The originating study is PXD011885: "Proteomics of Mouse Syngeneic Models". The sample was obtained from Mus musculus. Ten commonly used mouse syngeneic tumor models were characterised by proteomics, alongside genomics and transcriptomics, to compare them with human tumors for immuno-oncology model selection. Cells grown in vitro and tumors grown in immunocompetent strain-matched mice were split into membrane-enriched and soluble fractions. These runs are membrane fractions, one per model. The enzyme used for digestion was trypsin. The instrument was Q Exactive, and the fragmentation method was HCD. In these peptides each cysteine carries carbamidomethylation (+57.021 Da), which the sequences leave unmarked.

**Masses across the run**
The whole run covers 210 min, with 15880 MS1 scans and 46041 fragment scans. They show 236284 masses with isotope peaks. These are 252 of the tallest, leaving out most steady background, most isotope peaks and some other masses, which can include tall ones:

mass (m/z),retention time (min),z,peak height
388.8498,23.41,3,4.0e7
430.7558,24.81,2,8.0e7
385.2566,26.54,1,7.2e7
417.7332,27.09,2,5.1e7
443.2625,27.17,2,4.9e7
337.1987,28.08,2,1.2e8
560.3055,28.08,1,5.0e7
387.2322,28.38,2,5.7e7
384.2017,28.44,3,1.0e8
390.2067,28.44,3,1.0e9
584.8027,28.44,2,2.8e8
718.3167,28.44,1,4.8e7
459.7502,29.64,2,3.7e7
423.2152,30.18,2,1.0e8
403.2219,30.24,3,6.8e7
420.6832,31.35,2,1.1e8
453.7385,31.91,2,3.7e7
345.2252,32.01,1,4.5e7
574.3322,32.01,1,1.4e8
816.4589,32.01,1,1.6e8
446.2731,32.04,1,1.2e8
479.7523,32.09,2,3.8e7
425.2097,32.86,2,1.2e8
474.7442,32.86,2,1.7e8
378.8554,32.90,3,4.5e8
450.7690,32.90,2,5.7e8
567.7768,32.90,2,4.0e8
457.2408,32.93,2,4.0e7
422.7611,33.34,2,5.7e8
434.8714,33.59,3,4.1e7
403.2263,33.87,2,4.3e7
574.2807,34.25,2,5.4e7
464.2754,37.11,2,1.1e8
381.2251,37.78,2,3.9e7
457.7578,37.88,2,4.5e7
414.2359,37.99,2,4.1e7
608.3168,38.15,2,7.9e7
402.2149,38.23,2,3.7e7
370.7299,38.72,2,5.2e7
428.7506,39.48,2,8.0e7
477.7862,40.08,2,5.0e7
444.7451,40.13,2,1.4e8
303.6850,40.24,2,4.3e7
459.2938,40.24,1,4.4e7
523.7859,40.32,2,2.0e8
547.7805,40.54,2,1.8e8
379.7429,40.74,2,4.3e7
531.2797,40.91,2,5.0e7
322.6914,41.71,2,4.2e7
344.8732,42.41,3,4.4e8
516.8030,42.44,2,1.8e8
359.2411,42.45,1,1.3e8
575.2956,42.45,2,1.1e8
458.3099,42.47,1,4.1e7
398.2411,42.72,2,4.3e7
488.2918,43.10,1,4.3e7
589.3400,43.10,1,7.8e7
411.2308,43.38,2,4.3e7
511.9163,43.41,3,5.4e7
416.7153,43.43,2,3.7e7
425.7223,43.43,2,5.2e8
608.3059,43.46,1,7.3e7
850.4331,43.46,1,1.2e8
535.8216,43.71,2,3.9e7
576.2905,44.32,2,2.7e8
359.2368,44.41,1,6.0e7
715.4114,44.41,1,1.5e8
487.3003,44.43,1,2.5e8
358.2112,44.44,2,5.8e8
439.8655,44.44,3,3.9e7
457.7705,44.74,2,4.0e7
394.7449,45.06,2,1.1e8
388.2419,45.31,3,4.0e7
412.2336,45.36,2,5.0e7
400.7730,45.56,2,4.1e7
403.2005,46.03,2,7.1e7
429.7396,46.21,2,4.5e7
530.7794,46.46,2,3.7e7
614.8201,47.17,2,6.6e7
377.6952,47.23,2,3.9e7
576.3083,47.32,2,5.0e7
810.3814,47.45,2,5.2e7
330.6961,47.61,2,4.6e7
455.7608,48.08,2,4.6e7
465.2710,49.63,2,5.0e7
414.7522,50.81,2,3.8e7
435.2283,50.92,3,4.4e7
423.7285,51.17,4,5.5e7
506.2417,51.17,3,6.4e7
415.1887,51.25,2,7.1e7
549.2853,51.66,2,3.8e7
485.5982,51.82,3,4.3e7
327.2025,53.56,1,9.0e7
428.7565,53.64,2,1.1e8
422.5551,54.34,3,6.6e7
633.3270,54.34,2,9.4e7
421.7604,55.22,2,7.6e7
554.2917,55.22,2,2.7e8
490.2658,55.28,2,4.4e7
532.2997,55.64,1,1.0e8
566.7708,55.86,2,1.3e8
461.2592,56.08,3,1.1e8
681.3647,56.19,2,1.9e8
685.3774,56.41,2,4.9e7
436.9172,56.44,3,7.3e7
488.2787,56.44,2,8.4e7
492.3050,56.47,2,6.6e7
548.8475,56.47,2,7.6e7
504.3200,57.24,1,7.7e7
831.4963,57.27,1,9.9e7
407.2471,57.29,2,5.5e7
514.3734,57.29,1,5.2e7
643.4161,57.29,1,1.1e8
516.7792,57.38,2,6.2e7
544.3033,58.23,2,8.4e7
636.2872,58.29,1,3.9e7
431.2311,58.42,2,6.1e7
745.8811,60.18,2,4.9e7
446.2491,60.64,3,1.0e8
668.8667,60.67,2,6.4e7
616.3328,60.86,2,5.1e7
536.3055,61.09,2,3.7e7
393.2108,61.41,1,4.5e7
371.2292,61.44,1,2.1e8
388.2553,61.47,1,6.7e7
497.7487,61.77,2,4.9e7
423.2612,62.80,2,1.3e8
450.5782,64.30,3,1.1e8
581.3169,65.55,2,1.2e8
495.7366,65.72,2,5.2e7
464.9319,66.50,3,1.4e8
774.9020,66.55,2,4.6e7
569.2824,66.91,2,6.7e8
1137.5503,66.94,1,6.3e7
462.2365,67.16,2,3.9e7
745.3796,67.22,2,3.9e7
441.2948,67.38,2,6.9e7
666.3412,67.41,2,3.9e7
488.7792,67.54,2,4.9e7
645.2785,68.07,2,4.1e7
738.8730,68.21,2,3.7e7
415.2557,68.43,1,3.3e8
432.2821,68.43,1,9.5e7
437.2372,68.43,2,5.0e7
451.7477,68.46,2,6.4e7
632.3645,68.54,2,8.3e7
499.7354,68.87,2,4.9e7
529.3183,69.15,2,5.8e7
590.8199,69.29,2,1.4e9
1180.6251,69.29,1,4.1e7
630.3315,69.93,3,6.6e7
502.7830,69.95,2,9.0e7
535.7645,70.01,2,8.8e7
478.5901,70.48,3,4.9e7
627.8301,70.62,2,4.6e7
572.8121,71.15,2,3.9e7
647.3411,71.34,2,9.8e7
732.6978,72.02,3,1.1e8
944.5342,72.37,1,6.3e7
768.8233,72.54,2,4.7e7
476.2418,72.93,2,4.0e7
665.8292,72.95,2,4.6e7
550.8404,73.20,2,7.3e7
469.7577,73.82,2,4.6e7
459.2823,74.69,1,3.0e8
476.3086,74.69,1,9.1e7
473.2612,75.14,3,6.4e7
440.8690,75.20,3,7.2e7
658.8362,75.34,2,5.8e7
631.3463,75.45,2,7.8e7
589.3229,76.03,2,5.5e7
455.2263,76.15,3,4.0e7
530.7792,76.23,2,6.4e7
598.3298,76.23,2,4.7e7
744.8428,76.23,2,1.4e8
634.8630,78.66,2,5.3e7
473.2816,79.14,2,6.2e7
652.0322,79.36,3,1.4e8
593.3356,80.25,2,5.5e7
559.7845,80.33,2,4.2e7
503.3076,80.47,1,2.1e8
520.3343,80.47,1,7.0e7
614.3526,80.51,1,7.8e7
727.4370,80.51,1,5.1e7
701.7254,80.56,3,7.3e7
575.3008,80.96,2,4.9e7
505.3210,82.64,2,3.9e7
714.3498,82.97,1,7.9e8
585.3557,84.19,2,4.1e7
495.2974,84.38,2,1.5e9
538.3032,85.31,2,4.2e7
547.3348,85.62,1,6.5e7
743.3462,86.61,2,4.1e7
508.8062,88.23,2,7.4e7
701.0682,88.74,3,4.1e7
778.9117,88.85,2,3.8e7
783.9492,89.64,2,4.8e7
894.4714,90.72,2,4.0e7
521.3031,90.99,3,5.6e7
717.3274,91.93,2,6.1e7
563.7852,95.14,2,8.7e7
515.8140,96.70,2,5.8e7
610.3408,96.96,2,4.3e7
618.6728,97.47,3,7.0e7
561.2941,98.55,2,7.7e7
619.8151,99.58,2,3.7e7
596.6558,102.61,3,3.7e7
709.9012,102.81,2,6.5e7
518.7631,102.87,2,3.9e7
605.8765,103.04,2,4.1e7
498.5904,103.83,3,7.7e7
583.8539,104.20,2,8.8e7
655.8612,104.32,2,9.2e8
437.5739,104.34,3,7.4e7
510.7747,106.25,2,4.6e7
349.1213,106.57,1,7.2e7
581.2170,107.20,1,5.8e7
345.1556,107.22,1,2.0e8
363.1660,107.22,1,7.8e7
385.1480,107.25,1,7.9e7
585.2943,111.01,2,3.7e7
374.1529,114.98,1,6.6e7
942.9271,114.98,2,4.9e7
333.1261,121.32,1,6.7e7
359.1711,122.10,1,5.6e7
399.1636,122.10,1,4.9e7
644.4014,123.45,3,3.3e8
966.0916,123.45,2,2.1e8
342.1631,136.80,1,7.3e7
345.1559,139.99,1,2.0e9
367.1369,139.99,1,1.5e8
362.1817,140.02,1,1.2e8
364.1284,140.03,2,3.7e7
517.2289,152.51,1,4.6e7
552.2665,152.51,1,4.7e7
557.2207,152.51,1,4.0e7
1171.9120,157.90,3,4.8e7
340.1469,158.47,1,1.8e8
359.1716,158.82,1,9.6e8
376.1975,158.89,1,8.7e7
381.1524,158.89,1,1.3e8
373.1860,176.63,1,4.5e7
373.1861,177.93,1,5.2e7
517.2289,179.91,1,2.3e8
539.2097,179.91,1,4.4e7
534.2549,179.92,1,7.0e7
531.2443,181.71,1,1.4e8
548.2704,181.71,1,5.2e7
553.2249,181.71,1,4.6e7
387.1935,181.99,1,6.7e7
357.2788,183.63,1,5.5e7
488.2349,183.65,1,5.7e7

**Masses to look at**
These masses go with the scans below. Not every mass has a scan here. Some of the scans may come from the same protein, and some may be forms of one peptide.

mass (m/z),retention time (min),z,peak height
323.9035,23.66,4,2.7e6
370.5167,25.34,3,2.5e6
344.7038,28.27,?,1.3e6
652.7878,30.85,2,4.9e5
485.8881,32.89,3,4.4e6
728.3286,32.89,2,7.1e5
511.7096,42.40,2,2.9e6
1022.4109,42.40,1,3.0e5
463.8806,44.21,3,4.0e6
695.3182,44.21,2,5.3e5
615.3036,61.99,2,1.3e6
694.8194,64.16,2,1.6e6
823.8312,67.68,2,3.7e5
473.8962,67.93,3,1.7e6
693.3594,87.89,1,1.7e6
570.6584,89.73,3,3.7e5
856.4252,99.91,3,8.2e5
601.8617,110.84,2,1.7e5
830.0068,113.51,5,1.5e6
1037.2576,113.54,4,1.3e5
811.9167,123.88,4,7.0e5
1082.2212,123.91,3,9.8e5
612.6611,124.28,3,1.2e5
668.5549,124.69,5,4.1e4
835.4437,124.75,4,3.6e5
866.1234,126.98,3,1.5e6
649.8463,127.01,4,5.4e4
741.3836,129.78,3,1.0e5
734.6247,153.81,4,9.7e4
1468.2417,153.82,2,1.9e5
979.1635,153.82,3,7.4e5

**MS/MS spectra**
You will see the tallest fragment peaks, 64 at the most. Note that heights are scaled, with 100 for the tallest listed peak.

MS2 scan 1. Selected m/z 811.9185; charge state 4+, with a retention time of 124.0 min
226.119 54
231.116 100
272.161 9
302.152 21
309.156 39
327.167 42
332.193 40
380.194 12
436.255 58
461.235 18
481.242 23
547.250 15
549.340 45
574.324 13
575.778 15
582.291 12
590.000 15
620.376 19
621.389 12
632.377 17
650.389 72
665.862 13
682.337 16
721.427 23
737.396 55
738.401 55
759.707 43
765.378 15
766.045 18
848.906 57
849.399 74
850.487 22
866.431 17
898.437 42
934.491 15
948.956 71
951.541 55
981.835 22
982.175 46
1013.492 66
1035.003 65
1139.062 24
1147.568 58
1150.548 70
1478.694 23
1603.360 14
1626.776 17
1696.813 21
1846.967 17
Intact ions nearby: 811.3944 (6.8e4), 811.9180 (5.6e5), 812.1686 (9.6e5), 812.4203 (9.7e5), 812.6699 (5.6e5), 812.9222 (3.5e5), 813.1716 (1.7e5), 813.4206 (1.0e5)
Possible identities:
- VMAPPLQITPQTATVAFDNVHFEYIEGQK - 99%
Interpreted peaks: 332.193 (y3), 461.235 (y4), 574.324 (y5), 866.431 (y7), 1013.492 (y8), 1150.548 (y9), 575.778 (y9++), 682.337 (y11++), 1478.694 (y12), 1696.813 (y14), 848.906 (y14++), 898.437 (y15++), 948.956 (y16++), 1035.003 (y18++), 1147.568 (y20++), 765.378 (y20+++), 981.835 (y26+++), 231.116 (b2), 302.152 (b3), 737.396 (b7), 850.487 (b8), 951.541 (b9), 849.399 (y7-NH3), 1139.062 (y20-NH3++), 934.491 (b9-NH3), 226.119 (int PQ), 272.161 (int ATV), 309.156 (int TPQ-H2O), 327.167 (int TPQ), 436.255 (int PPLQ), 549.340 (int PPLQI), 650.389 (int PPLQIT), 982.175 (y26+++ isotope)

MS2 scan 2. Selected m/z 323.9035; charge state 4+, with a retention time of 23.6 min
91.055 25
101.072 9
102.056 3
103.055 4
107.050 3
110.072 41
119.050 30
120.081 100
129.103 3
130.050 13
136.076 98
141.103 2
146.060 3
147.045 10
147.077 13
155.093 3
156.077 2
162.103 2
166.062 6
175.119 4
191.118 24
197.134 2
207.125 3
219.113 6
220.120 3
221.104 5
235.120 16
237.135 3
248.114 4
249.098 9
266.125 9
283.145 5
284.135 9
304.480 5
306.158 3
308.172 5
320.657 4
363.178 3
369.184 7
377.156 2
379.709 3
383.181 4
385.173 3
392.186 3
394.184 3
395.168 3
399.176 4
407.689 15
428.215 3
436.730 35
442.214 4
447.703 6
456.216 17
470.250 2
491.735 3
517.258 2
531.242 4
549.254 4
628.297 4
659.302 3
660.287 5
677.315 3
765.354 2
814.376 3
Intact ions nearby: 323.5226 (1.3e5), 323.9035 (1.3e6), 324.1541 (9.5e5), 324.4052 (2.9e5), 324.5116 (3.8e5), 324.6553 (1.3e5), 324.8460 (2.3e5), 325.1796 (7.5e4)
Possible identities:
- HTSTEARM(ox)GMR - 30%
Interpreted peaks: 175.119 (y1), 306.158 (y2), 363.178 (y3), 369.184 (y6++), 392.186 (b7++), 221.104 (b2-H2O), 765.354 (b7-H2O), 383.181 (b7-H2O++), 102.056 (immonium E), 110.072 (immonium H)

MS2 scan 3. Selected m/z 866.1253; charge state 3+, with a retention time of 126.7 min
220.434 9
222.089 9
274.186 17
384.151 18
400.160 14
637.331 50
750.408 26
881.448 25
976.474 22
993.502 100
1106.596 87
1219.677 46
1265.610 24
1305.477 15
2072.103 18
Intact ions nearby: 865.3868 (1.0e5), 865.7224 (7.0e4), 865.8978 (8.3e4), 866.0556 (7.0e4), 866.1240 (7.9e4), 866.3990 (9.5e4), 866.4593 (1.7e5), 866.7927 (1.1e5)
Possible identities:
- FDHVPLATPNGDILIQDLSFEVR - 90%
Interpreted peaks: 274.186 (y2), 637.331 (y5), 750.408 (y6), 993.502 (y8), 1106.596 (y9), 1219.677 (y10), 400.160 (b3), 881.448 (b8), 976.474 (y8-NH3), 384.151 (int PNGD)

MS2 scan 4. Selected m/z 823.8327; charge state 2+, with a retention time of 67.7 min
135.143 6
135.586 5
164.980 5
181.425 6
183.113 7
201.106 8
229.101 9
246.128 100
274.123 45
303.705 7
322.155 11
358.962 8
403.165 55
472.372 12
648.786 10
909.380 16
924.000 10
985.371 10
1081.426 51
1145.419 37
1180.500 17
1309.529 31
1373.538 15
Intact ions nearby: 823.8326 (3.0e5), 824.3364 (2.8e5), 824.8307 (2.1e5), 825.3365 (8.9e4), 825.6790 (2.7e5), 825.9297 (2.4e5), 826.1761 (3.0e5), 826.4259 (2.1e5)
Possible identities:
- CIEVCCGSVMEM(ox)R - 75%
- CIEVCCGSVM(ox)EMR - 10%
Interpreted peaks, taking the likeliest candidate: 322.155 (y2), 1145.419 (y9), 1373.538 (y11), 274.123 (b2), 403.165 (b3), 1081.426 (y9-CH4SO), 1309.529 (y11-CH4SO), 246.128 (a2)

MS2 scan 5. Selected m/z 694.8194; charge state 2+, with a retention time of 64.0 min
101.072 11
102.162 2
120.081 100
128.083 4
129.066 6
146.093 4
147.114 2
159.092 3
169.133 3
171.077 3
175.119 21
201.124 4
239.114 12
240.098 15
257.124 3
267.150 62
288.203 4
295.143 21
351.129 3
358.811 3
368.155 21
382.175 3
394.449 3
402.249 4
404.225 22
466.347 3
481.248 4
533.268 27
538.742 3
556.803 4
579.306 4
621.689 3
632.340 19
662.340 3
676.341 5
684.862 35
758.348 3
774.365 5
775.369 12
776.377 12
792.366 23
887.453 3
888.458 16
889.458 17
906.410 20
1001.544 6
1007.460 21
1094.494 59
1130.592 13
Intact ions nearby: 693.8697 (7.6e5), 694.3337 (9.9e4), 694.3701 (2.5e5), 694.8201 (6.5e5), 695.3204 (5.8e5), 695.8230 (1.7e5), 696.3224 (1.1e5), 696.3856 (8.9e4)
Possible identities:
- FFSTNCVEGTAR - 99%
Interpreted peaks: 175.119 (y1), 404.225 (y4), 533.268 (y5), 632.340 (y6), 792.366 (y7), 906.410 (y8), 1007.460 (y9), 1094.494 (y10), 295.143 (b2), 382.175 (b3), 538.742 (y10-H2O++), 267.150 (a2), 120.081 (immonium F)

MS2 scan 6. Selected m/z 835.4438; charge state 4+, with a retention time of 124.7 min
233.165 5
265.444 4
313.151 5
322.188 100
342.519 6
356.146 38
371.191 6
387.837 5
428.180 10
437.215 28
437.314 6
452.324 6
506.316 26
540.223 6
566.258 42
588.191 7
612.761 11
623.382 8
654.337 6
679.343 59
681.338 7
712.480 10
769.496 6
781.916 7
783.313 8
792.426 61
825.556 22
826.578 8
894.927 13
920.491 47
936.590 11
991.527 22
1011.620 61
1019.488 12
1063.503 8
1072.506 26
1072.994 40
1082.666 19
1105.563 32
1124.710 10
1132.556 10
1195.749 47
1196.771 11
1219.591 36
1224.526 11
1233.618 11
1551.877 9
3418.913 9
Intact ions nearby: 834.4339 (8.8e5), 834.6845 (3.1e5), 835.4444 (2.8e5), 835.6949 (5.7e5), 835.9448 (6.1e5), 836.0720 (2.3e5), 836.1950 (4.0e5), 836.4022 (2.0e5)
Possible identities:
- FLKPLLIGELAPEEPSQDGAQNAQLIEDFR - 99%
Interpreted peaks: 322.188 (y2), 437.215 (y3), 566.258 (y4), 679.343 (y5), 792.426 (y6), 920.491 (y7), 991.527 (y8), 1105.563 (y9), 1233.618 (y10), 681.338 (y12++), 894.927 (y16++), 1072.506 (y19++), 712.480 (b6), 825.556 (b7), 1011.620 (b9), 506.316 (b9++), 1124.710 (b10), 1195.749 (b11), 1063.503 (y19-H2O++), 233.165 (a2), 313.151 (int PSQ), 356.146 (int PEE), 371.191 (int GELA), 428.180 (int PSQD), 437.314 (int PLLI), 452.324 (int LKPL)

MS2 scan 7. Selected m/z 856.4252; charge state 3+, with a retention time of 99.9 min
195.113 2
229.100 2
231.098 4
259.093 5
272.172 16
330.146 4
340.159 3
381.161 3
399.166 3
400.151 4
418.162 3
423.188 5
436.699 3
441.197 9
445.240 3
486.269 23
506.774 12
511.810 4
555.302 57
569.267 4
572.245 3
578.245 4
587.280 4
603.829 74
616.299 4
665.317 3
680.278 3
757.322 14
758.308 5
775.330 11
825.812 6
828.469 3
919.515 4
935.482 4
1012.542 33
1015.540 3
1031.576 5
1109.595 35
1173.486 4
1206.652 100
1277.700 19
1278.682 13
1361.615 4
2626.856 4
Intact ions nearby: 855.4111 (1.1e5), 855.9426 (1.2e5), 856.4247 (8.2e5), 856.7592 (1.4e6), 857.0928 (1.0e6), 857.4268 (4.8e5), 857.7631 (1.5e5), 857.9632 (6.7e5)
Possible identities:
- EEVTMNAPMTSVAPPPSVLSQEPR - 90%
Interpreted peaks: 272.172 (y2), 616.299 (y5), 828.469 (y7), 1012.542 (y9), 506.774 (y9++), 1109.595 (y10), 555.302 (y10++), 1206.652 (y11), 603.829 (y11++), 1277.700 (y12), 259.093 (b2), 775.330 (b7), 1361.615 (b13), 441.197 (b4-H2O), 572.245 (b5-H2O), 757.322 (b7-H2O), 758.308 (b7-NH3), 1173.486 (b11-H2O), 231.098 (a2), 195.113 (int PP), 229.100 (int PM), 330.146 (int PMT)

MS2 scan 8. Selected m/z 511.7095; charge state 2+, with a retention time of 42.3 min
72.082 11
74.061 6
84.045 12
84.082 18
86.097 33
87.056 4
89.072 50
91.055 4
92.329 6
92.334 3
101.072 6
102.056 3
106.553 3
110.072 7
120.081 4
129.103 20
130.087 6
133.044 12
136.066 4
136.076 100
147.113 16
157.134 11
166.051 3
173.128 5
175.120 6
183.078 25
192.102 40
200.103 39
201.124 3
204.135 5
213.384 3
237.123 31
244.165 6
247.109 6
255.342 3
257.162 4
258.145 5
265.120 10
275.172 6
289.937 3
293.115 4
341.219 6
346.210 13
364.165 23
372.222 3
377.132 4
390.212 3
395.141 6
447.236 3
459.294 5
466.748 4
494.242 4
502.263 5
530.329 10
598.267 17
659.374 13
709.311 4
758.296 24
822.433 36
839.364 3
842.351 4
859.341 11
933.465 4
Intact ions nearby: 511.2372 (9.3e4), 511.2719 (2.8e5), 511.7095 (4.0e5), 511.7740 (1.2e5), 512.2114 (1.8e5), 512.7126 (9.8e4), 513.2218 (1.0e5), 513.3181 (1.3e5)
Possible identities:
- YTCSFCGK - 99%
Interpreted peaks: 147.113 (y1), 204.135 (y2), 364.165 (y3), 598.267 (y5), 758.296 (y6), 859.341 (y7), 265.120 (b2), 129.103 (y1-H2O), 130.087 (y1-NH3), 247.109 (b2-H2O), 237.123 (a2), 395.141 (int CSF), 74.061 (immonium T), 84.082 (immonium K-NH3), 120.081 (immonium F), 133.044 (immonium C(cam)), 136.076 (immonium Y)
Likely interfering peptide: AQYEALAQK (2+), giving 200.103 (b2), 275.172 (y2), 346.210 (y3), 459.294 (y4), 530.329 (y5), 659.374 (y6), 822.433 (y7)

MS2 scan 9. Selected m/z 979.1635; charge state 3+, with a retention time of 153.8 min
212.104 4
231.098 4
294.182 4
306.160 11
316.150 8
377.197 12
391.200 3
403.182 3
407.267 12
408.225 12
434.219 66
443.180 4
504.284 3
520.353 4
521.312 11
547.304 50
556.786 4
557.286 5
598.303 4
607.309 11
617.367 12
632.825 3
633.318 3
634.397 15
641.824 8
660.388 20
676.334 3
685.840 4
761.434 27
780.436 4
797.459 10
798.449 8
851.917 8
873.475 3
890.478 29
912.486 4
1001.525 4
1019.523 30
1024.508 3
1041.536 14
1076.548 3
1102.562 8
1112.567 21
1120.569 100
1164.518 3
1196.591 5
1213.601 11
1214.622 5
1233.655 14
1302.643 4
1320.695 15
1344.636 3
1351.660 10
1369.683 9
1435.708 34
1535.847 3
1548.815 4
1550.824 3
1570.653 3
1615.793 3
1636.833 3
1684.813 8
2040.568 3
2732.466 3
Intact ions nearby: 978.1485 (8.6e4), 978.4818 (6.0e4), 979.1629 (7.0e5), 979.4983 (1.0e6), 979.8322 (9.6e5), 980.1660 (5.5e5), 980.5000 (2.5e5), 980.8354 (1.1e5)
Possible identities:
- NPPVILYDEATSSLDSITEETILGAMR - 99%
Interpreted peaks: 306.160 (y2), 377.197 (y3), 434.219 (y4), 547.304 (y5), 660.388 (y6), 761.434 (y7), 890.478 (y8), 1019.523 (y9), 1120.569 (y10), 1233.655 (y11), 1320.695 (y12), 1435.708 (y13), 212.104 (b2), 408.225 (b4), 521.312 (b5), 634.397 (b6), 797.459 (b7), 912.486 (b8), 1041.536 (b9), 1112.567 (b10), 1615.793 (b15), 1102.562 (y10-H2O), 391.200 (b4-NH3), 504.284 (b5-NH3), 617.367 (b6-NH3), 780.436 (b7-NH3), 1024.508 (b9-NH3), 1196.591 (b11-NH3), 1684.813 (b16-H2O), 231.098 (int TE), 294.182 (int PPV), 316.150 (int SLD), 403.182 (int SSLD), 407.267 (int PPVI), 520.353 (int PPVIL)

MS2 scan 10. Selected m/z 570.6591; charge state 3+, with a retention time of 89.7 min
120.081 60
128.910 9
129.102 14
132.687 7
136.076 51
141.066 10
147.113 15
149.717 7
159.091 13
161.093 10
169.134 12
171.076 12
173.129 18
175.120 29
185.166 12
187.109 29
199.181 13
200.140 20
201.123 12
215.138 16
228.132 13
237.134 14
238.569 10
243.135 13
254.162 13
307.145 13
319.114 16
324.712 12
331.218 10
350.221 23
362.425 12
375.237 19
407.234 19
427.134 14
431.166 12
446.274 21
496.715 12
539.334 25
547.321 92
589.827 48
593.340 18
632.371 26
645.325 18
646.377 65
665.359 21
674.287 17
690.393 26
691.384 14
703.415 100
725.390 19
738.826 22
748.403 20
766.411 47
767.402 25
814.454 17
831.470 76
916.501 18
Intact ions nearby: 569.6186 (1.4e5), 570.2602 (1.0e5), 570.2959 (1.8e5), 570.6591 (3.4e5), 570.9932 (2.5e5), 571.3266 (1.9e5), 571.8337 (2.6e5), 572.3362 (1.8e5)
Possible identities:
- VHLLSDTIQGVTATVR - 99%
Interpreted peaks: 175.120 (y1), 375.237 (y3), 446.274 (y4), 547.321 (y5), 703.415 (y7), 831.470 (y8), 237.134 (b2), 350.221 (b3), 665.359 (b6), 766.411 (b7), 814.454 (y8-NH3), 407.234 (y8-H2O++), 748.403 (b7-H2O), 173.129 (int LS-CO), 201.123 (int LS), 215.138 (int TI)

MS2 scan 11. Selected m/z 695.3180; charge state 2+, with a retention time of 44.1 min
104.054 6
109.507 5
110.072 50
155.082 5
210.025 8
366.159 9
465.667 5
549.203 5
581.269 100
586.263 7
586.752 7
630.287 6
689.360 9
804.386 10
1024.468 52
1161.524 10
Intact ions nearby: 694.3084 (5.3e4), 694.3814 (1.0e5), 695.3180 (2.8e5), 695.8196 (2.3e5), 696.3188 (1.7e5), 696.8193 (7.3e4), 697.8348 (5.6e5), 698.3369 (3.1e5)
Possible identities:
- MPHGYDTQVGER - 90%
Interpreted peaks: 689.360 (y6), 804.386 (y7), 1024.468 (y9), 1161.524 (y10), 581.269 (y10++), 366.159 (b3), 104.054 (immonium M), 110.072 (immonium H)

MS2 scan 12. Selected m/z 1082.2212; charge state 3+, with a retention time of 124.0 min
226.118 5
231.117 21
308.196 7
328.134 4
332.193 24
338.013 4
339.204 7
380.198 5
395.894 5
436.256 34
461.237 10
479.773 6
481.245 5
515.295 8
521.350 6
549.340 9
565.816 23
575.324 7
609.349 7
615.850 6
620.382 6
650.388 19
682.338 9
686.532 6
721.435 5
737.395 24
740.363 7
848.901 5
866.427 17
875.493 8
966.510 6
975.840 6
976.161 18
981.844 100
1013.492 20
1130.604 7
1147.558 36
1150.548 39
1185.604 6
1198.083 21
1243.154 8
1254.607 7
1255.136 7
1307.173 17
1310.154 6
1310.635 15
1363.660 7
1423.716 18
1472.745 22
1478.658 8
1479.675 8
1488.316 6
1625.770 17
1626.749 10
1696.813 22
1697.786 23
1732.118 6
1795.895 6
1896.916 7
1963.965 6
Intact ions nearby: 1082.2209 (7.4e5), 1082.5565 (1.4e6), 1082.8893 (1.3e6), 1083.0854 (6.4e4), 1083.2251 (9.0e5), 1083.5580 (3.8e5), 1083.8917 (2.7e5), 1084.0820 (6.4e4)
Same neutral mass as scan 1, in a different charge state and at about the same time. Shared peaks include that scan's y4, y7, y8, y9, y11++, y14, y14++ and y20++.
Possible identities:
- VMAPPLQITPQTATVAFDNVHFEYIEGQK - 99%
Interpreted peaks: 332.193 (y3), 461.237 (y4), 866.427 (y7), 1013.492 (y8), 1150.548 (y9), 1363.660 (y11), 682.338 (y11++), 1625.770 (y13), 1696.813 (y14), 848.901 (y14++), 1795.895 (y15), 1896.916 (y16), 1147.558 (y20++), 1198.083 (y21++), 1254.607 (y22++), 1423.716 (y25++), 231.117 (b2), 609.349 (b6), 737.395 (b7), 1310.154 (y23-NH3++), 226.118 (int PQ), 308.196 (int PPL), 339.204 (int PLQ), 436.256 (int PPLQ), 549.340 (int PPLQI), 650.388 (int PPLQIT)

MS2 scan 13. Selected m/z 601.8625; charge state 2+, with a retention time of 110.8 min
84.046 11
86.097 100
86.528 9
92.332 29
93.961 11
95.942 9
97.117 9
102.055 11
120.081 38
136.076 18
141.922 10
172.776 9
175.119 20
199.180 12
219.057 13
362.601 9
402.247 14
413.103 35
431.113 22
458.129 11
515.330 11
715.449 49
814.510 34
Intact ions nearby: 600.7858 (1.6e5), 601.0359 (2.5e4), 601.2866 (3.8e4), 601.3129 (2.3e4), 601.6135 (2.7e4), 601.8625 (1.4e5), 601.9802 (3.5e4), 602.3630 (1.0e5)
Possible identities:
- TSSLVSLLGIGR - 90%
Interpreted peaks: 175.119 (y1), 402.247 (y4), 515.330 (y5), 715.449 (y7), 814.510 (y8), 86.097 (immonium L/I)

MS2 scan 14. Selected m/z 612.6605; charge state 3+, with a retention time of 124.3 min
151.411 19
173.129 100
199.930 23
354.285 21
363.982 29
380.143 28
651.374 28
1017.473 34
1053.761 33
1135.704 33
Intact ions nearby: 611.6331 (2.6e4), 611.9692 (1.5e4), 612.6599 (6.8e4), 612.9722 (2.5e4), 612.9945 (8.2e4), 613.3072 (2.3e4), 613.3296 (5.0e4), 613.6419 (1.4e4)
Possible identities:
- NAIVNCAELVTYDLIK - 60%
Interpreted peaks: 651.374 (y5)

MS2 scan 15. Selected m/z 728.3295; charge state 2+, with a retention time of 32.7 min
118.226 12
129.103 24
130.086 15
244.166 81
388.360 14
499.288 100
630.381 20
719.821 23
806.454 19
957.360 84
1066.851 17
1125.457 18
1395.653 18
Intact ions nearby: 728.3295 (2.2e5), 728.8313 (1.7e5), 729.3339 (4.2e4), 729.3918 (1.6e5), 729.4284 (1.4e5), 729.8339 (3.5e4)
Possible identities:
- CNCQSHGIPASPK - 90%
Interpreted peaks: 244.166 (y2), 499.288 (y5), 806.454 (y8), 957.360 (b8), 1125.457 (b10), 129.103 (y1-H2O), 130.086 (y1-NH3), 719.821 (prec-NH3++)

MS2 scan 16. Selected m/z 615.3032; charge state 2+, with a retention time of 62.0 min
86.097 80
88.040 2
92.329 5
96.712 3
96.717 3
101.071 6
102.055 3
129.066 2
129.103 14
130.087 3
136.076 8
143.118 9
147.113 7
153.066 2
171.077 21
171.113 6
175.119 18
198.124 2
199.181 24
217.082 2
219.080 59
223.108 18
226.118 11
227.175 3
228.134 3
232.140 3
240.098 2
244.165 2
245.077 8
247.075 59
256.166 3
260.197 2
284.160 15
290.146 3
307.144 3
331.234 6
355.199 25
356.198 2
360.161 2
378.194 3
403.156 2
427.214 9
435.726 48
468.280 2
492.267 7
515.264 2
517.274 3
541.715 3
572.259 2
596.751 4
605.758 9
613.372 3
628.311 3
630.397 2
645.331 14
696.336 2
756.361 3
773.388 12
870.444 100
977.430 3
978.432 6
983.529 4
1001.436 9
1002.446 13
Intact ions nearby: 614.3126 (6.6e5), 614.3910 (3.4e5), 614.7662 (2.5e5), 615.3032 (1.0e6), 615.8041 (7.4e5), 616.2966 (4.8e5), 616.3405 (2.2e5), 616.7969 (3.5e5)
Possible identities:
- DMLPQQNIDR - 99%
Interpreted peaks: 175.119 (y1), 290.146 (y2), 517.274 (y4), 645.331 (y5), 773.388 (y6), 870.444 (y7), 435.726 (y7++), 983.529 (y8), 492.267 (y8++), 247.075 (b2), 360.161 (b3), 628.311 (y5-NH3), 756.361 (y6-NH3), 378.194 (y6-H2O++), 427.214 (y7-NH3++), 88.040 (a1), 219.080 (a2), 198.124 (int PQ-CO), 226.118 (int PQ), 228.134 (int NI), 696.336 (int PQQNID), 86.097 (immonium L/I), 101.071 (immonium Q)

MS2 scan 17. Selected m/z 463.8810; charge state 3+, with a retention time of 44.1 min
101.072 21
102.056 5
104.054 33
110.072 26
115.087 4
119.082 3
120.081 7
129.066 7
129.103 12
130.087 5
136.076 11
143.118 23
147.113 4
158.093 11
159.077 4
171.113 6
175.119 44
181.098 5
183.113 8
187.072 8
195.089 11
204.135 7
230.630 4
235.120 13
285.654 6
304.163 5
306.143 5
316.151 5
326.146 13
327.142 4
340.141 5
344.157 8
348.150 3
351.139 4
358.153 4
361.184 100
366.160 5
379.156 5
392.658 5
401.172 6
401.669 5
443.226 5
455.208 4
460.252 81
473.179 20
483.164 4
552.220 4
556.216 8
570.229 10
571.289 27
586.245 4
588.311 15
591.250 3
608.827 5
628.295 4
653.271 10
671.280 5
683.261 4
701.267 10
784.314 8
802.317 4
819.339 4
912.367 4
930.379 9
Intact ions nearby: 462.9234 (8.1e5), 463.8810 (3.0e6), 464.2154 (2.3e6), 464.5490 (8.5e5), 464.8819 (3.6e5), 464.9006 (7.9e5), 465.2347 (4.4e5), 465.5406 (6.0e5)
Possible identities:
- MPHGYDTQVGER - 99%
Interpreted peaks: 175.119 (y1), 304.163 (y2), 361.184 (y3), 181.098 (y3++), 460.252 (y4), 230.630 (y4++), 588.311 (y5), 366.160 (b3), 586.245 (b5), 701.267 (b6), 351.139 (b6++), 802.317 (b7), 401.669 (b7++), 930.379 (b8), 158.093 (y1-NH3), 344.157 (y3-NH3), 443.226 (y4-NH3), 571.289 (y5-NH3), 285.654 (y5-H2O++), 348.150 (b3-H2O), 683.261 (b6-H2O), 784.314 (b7-H2O), 392.658 (b7-H2O++), 912.367 (b8-H2O), 159.077 (int GE-CO), 187.072 (int GE), 195.089 (int HG), 235.120 (int PH), 358.153 (int HGY), 455.208 (int PHGY), 473.179 (int HGYD), 570.229 (int PHGYD), 671.280 (int PHGYDT), 101.072 (immonium Q), 102.056 (immonium E), 104.054 (immonium M), 110.072 (immonium H), 136.076 (immonium Y)

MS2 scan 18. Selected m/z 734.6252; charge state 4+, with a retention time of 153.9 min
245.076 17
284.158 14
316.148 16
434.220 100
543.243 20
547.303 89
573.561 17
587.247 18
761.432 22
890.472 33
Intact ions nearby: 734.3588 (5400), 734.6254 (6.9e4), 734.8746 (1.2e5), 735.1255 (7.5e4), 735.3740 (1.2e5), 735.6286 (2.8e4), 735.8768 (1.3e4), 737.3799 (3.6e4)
The same neutral mass as scan 9, in a different charge state and at about the same time. Shared peaks include that scan's y4, y5, y7 and y8.
Possible identities:
- NPPVILYDEATSSLDSITEETILGAMR - 60%
Interpreted peaks: 434.220 (y4), 547.303 (y5), 761.432 (y7), 890.472 (y8), 245.076 (int DE), 316.148 (int SLD)

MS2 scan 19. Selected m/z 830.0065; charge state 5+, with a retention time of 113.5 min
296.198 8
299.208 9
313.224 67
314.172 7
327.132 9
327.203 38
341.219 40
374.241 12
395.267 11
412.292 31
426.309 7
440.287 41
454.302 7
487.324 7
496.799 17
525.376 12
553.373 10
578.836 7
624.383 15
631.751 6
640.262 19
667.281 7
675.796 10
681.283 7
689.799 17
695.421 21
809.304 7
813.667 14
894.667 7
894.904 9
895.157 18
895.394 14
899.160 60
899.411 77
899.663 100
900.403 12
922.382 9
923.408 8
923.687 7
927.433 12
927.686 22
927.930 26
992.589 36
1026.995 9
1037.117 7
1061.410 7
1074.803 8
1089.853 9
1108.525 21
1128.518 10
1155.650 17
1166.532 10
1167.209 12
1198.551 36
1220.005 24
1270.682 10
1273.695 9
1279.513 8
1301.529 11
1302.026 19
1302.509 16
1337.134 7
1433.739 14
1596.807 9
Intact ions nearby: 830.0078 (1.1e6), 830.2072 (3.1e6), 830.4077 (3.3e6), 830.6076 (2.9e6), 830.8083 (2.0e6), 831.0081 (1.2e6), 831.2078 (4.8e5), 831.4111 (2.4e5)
Possible identities:
- LGGIVLPNDGQCHLENNVYTMSHYYDYPSIAHLVQK - 90%
Interpreted peaks: 374.241 (y3), 487.324 (y4), 624.383 (y5), 695.421 (y6), 992.589 (y9), 496.799 (y9++), 1155.650 (y10), 1270.682 (y11), 1433.739 (y12), 1596.807 (y13), 1026.995 (y17++), 1108.525 (y18++), 1198.551 (y30+++), 341.219 (b4), 440.287 (b5), 553.373 (b6), 313.224 (a4), 412.292 (a5), 525.376 (a6), 327.132 (int PND), 327.203 (int GGIV)

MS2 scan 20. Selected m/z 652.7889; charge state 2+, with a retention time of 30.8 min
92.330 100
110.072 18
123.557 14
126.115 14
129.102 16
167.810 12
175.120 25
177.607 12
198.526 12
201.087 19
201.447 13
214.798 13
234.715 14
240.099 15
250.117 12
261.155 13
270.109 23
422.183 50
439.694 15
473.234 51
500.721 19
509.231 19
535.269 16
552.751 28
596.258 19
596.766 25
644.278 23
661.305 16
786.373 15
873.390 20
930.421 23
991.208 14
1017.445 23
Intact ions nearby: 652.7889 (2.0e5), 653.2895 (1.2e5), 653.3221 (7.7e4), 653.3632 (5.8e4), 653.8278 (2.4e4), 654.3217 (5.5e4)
Possible identities:
- (ac)-ASSSGSNHICSR - 99%
Interpreted peaks: 175.120 (y1), 422.183 (y3), 535.269 (y4), 786.373 (y6), 873.390 (y7), 930.421 (y8), 1017.445 (y9), 509.231 (y9++), 552.751 (y10++), 596.258 (y11++), 201.087 (b2), 500.721 (y9-NH3++), 270.109 (b3-H2O), 644.278 (prec-NH3++), 110.072 (immonium H)

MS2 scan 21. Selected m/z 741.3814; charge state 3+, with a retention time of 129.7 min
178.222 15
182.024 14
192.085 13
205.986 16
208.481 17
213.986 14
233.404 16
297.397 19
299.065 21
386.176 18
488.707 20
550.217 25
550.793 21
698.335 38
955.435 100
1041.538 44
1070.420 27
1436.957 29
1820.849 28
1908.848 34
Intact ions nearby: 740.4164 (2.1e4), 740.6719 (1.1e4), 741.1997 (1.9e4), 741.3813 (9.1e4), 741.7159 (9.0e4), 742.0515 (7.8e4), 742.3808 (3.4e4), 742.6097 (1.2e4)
Possible identities:
- DPDVTVAPVFLLGESSVEYGK - 60%
Interpreted peaks: 955.435 (y9), 698.335 (b7), 1041.538 (b10)

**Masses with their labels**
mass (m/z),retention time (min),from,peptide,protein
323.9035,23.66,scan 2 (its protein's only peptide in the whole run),HTSTEARM(ox)GMR (only a guess),"Chi3l1, if the peptide is right (rests on one peptide)"
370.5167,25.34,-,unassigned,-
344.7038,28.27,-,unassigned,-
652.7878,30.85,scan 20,(ac)-ASSSGSNHICSR,Gpr39
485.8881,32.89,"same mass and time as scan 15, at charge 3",CNCQSHGIPASPK,Itgb1
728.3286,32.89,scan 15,CNCQSHGIPASPK,Itgb1
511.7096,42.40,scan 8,YTCSFCGK,Rpl37a
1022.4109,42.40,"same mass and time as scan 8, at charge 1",YTCSFCGK,Rpl37a
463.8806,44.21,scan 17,MPHGYDTQVGER,Abcb7
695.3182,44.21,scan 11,MPHGYDTQVGER,Abcb7
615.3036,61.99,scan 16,DMLPQQNIDR,Sting1
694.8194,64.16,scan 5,FFSTNCVEGTAR,Atp1a1 (or a close relative)
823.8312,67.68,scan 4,CIEVCCGSVMEM(ox)R (site uncertain),Atp1a1
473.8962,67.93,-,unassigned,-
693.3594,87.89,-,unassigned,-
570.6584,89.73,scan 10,VHLLSDTIQGVTATVR,Slc4a11
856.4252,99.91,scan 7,EEVTMNAPMTSVAPPPSVLSQEPR,Sting1
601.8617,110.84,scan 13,TSSLVSLLGIGR,Slc4a11
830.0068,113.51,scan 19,LGGIVLPNDGQCHLENNVYTMSHYYDYPSIAHLVQK,Itgb1
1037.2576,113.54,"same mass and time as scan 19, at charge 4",LGGIVLPNDGQCHLENNVYTMSHYYDYPSIAHLVQK,Itgb1
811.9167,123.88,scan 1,VMAPPLQITPQTATVAFDNVHFEYIEGQK,Abcb7
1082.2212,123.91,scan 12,VMAPPLQITPQTATVAFDNVHFEYIEGQK,Abcb7
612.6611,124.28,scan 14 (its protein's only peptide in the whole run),NAIVNCAELVTYDLIK (uncertain),"Ucp2, if the peptide is right (rests on one peptide)"
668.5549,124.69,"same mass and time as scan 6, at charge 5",FLKPLLIGELAPEEPSQDGAQNAQLIEDFR,Fads3
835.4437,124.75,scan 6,FLKPLLIGELAPEEPSQDGAQNAQLIEDFR,Fads3
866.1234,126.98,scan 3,FDHVPLATPNGDILIQDLSFEVR,Abcd3
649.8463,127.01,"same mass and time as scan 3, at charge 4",FDHVPLATPNGDILIQDLSFEVR,Abcd3
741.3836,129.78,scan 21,DPDVTVAPVFLLGESSVEYGK (uncertain),"Fads3, if the peptide is right"
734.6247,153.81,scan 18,NPPVILYDEATSSLDSITEETILGAMR (uncertain),"Abcb7, if the peptide is right"
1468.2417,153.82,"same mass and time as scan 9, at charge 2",NPPVILYDEATSSLDSITEETILGAMR,Abcb7
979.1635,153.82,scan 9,NPPVILYDEATSSLDSITEETILGAMR,Abcb7

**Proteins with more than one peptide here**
- Scans 1, 9, 11, 12 and 17: 3 peptides of Iron-sulfur clusters transporter ABCB7, mitochondrial (Abcb7, Q61102). These scans cover residues 458-486, 594-605 and 626-652 of its 752 residues. Scan 18 may belong here too.
- Scans 4 and 5: 2 peptides of Sodium/potassium-transporting ATPase subunit alpha-1 (Atp1a1, Q8VDN2). These scans cover residues 244-255 and 459-471 of its 1023 residues. 1 of the peptides could also come from a close relative.
- Scans 7 and 16: 2 peptides of Stimulator of interferon genes protein (Sting1, Q3TBT3). These scans cover residues 222-231 and 338-361 of its 378 residues.
- Scans 10 and 13: 2 peptides of Solute carrier family 4 member 11 (Slc4a11, A2AJN7). These scans cover residues 165-180 and 497-508 of its 862 residues.
- Scans 15 and 19: 2 peptides of Integrin beta-1 (Itgb1, P09055). These scans cover residues 290-325 and 464-476 of its 798 residues.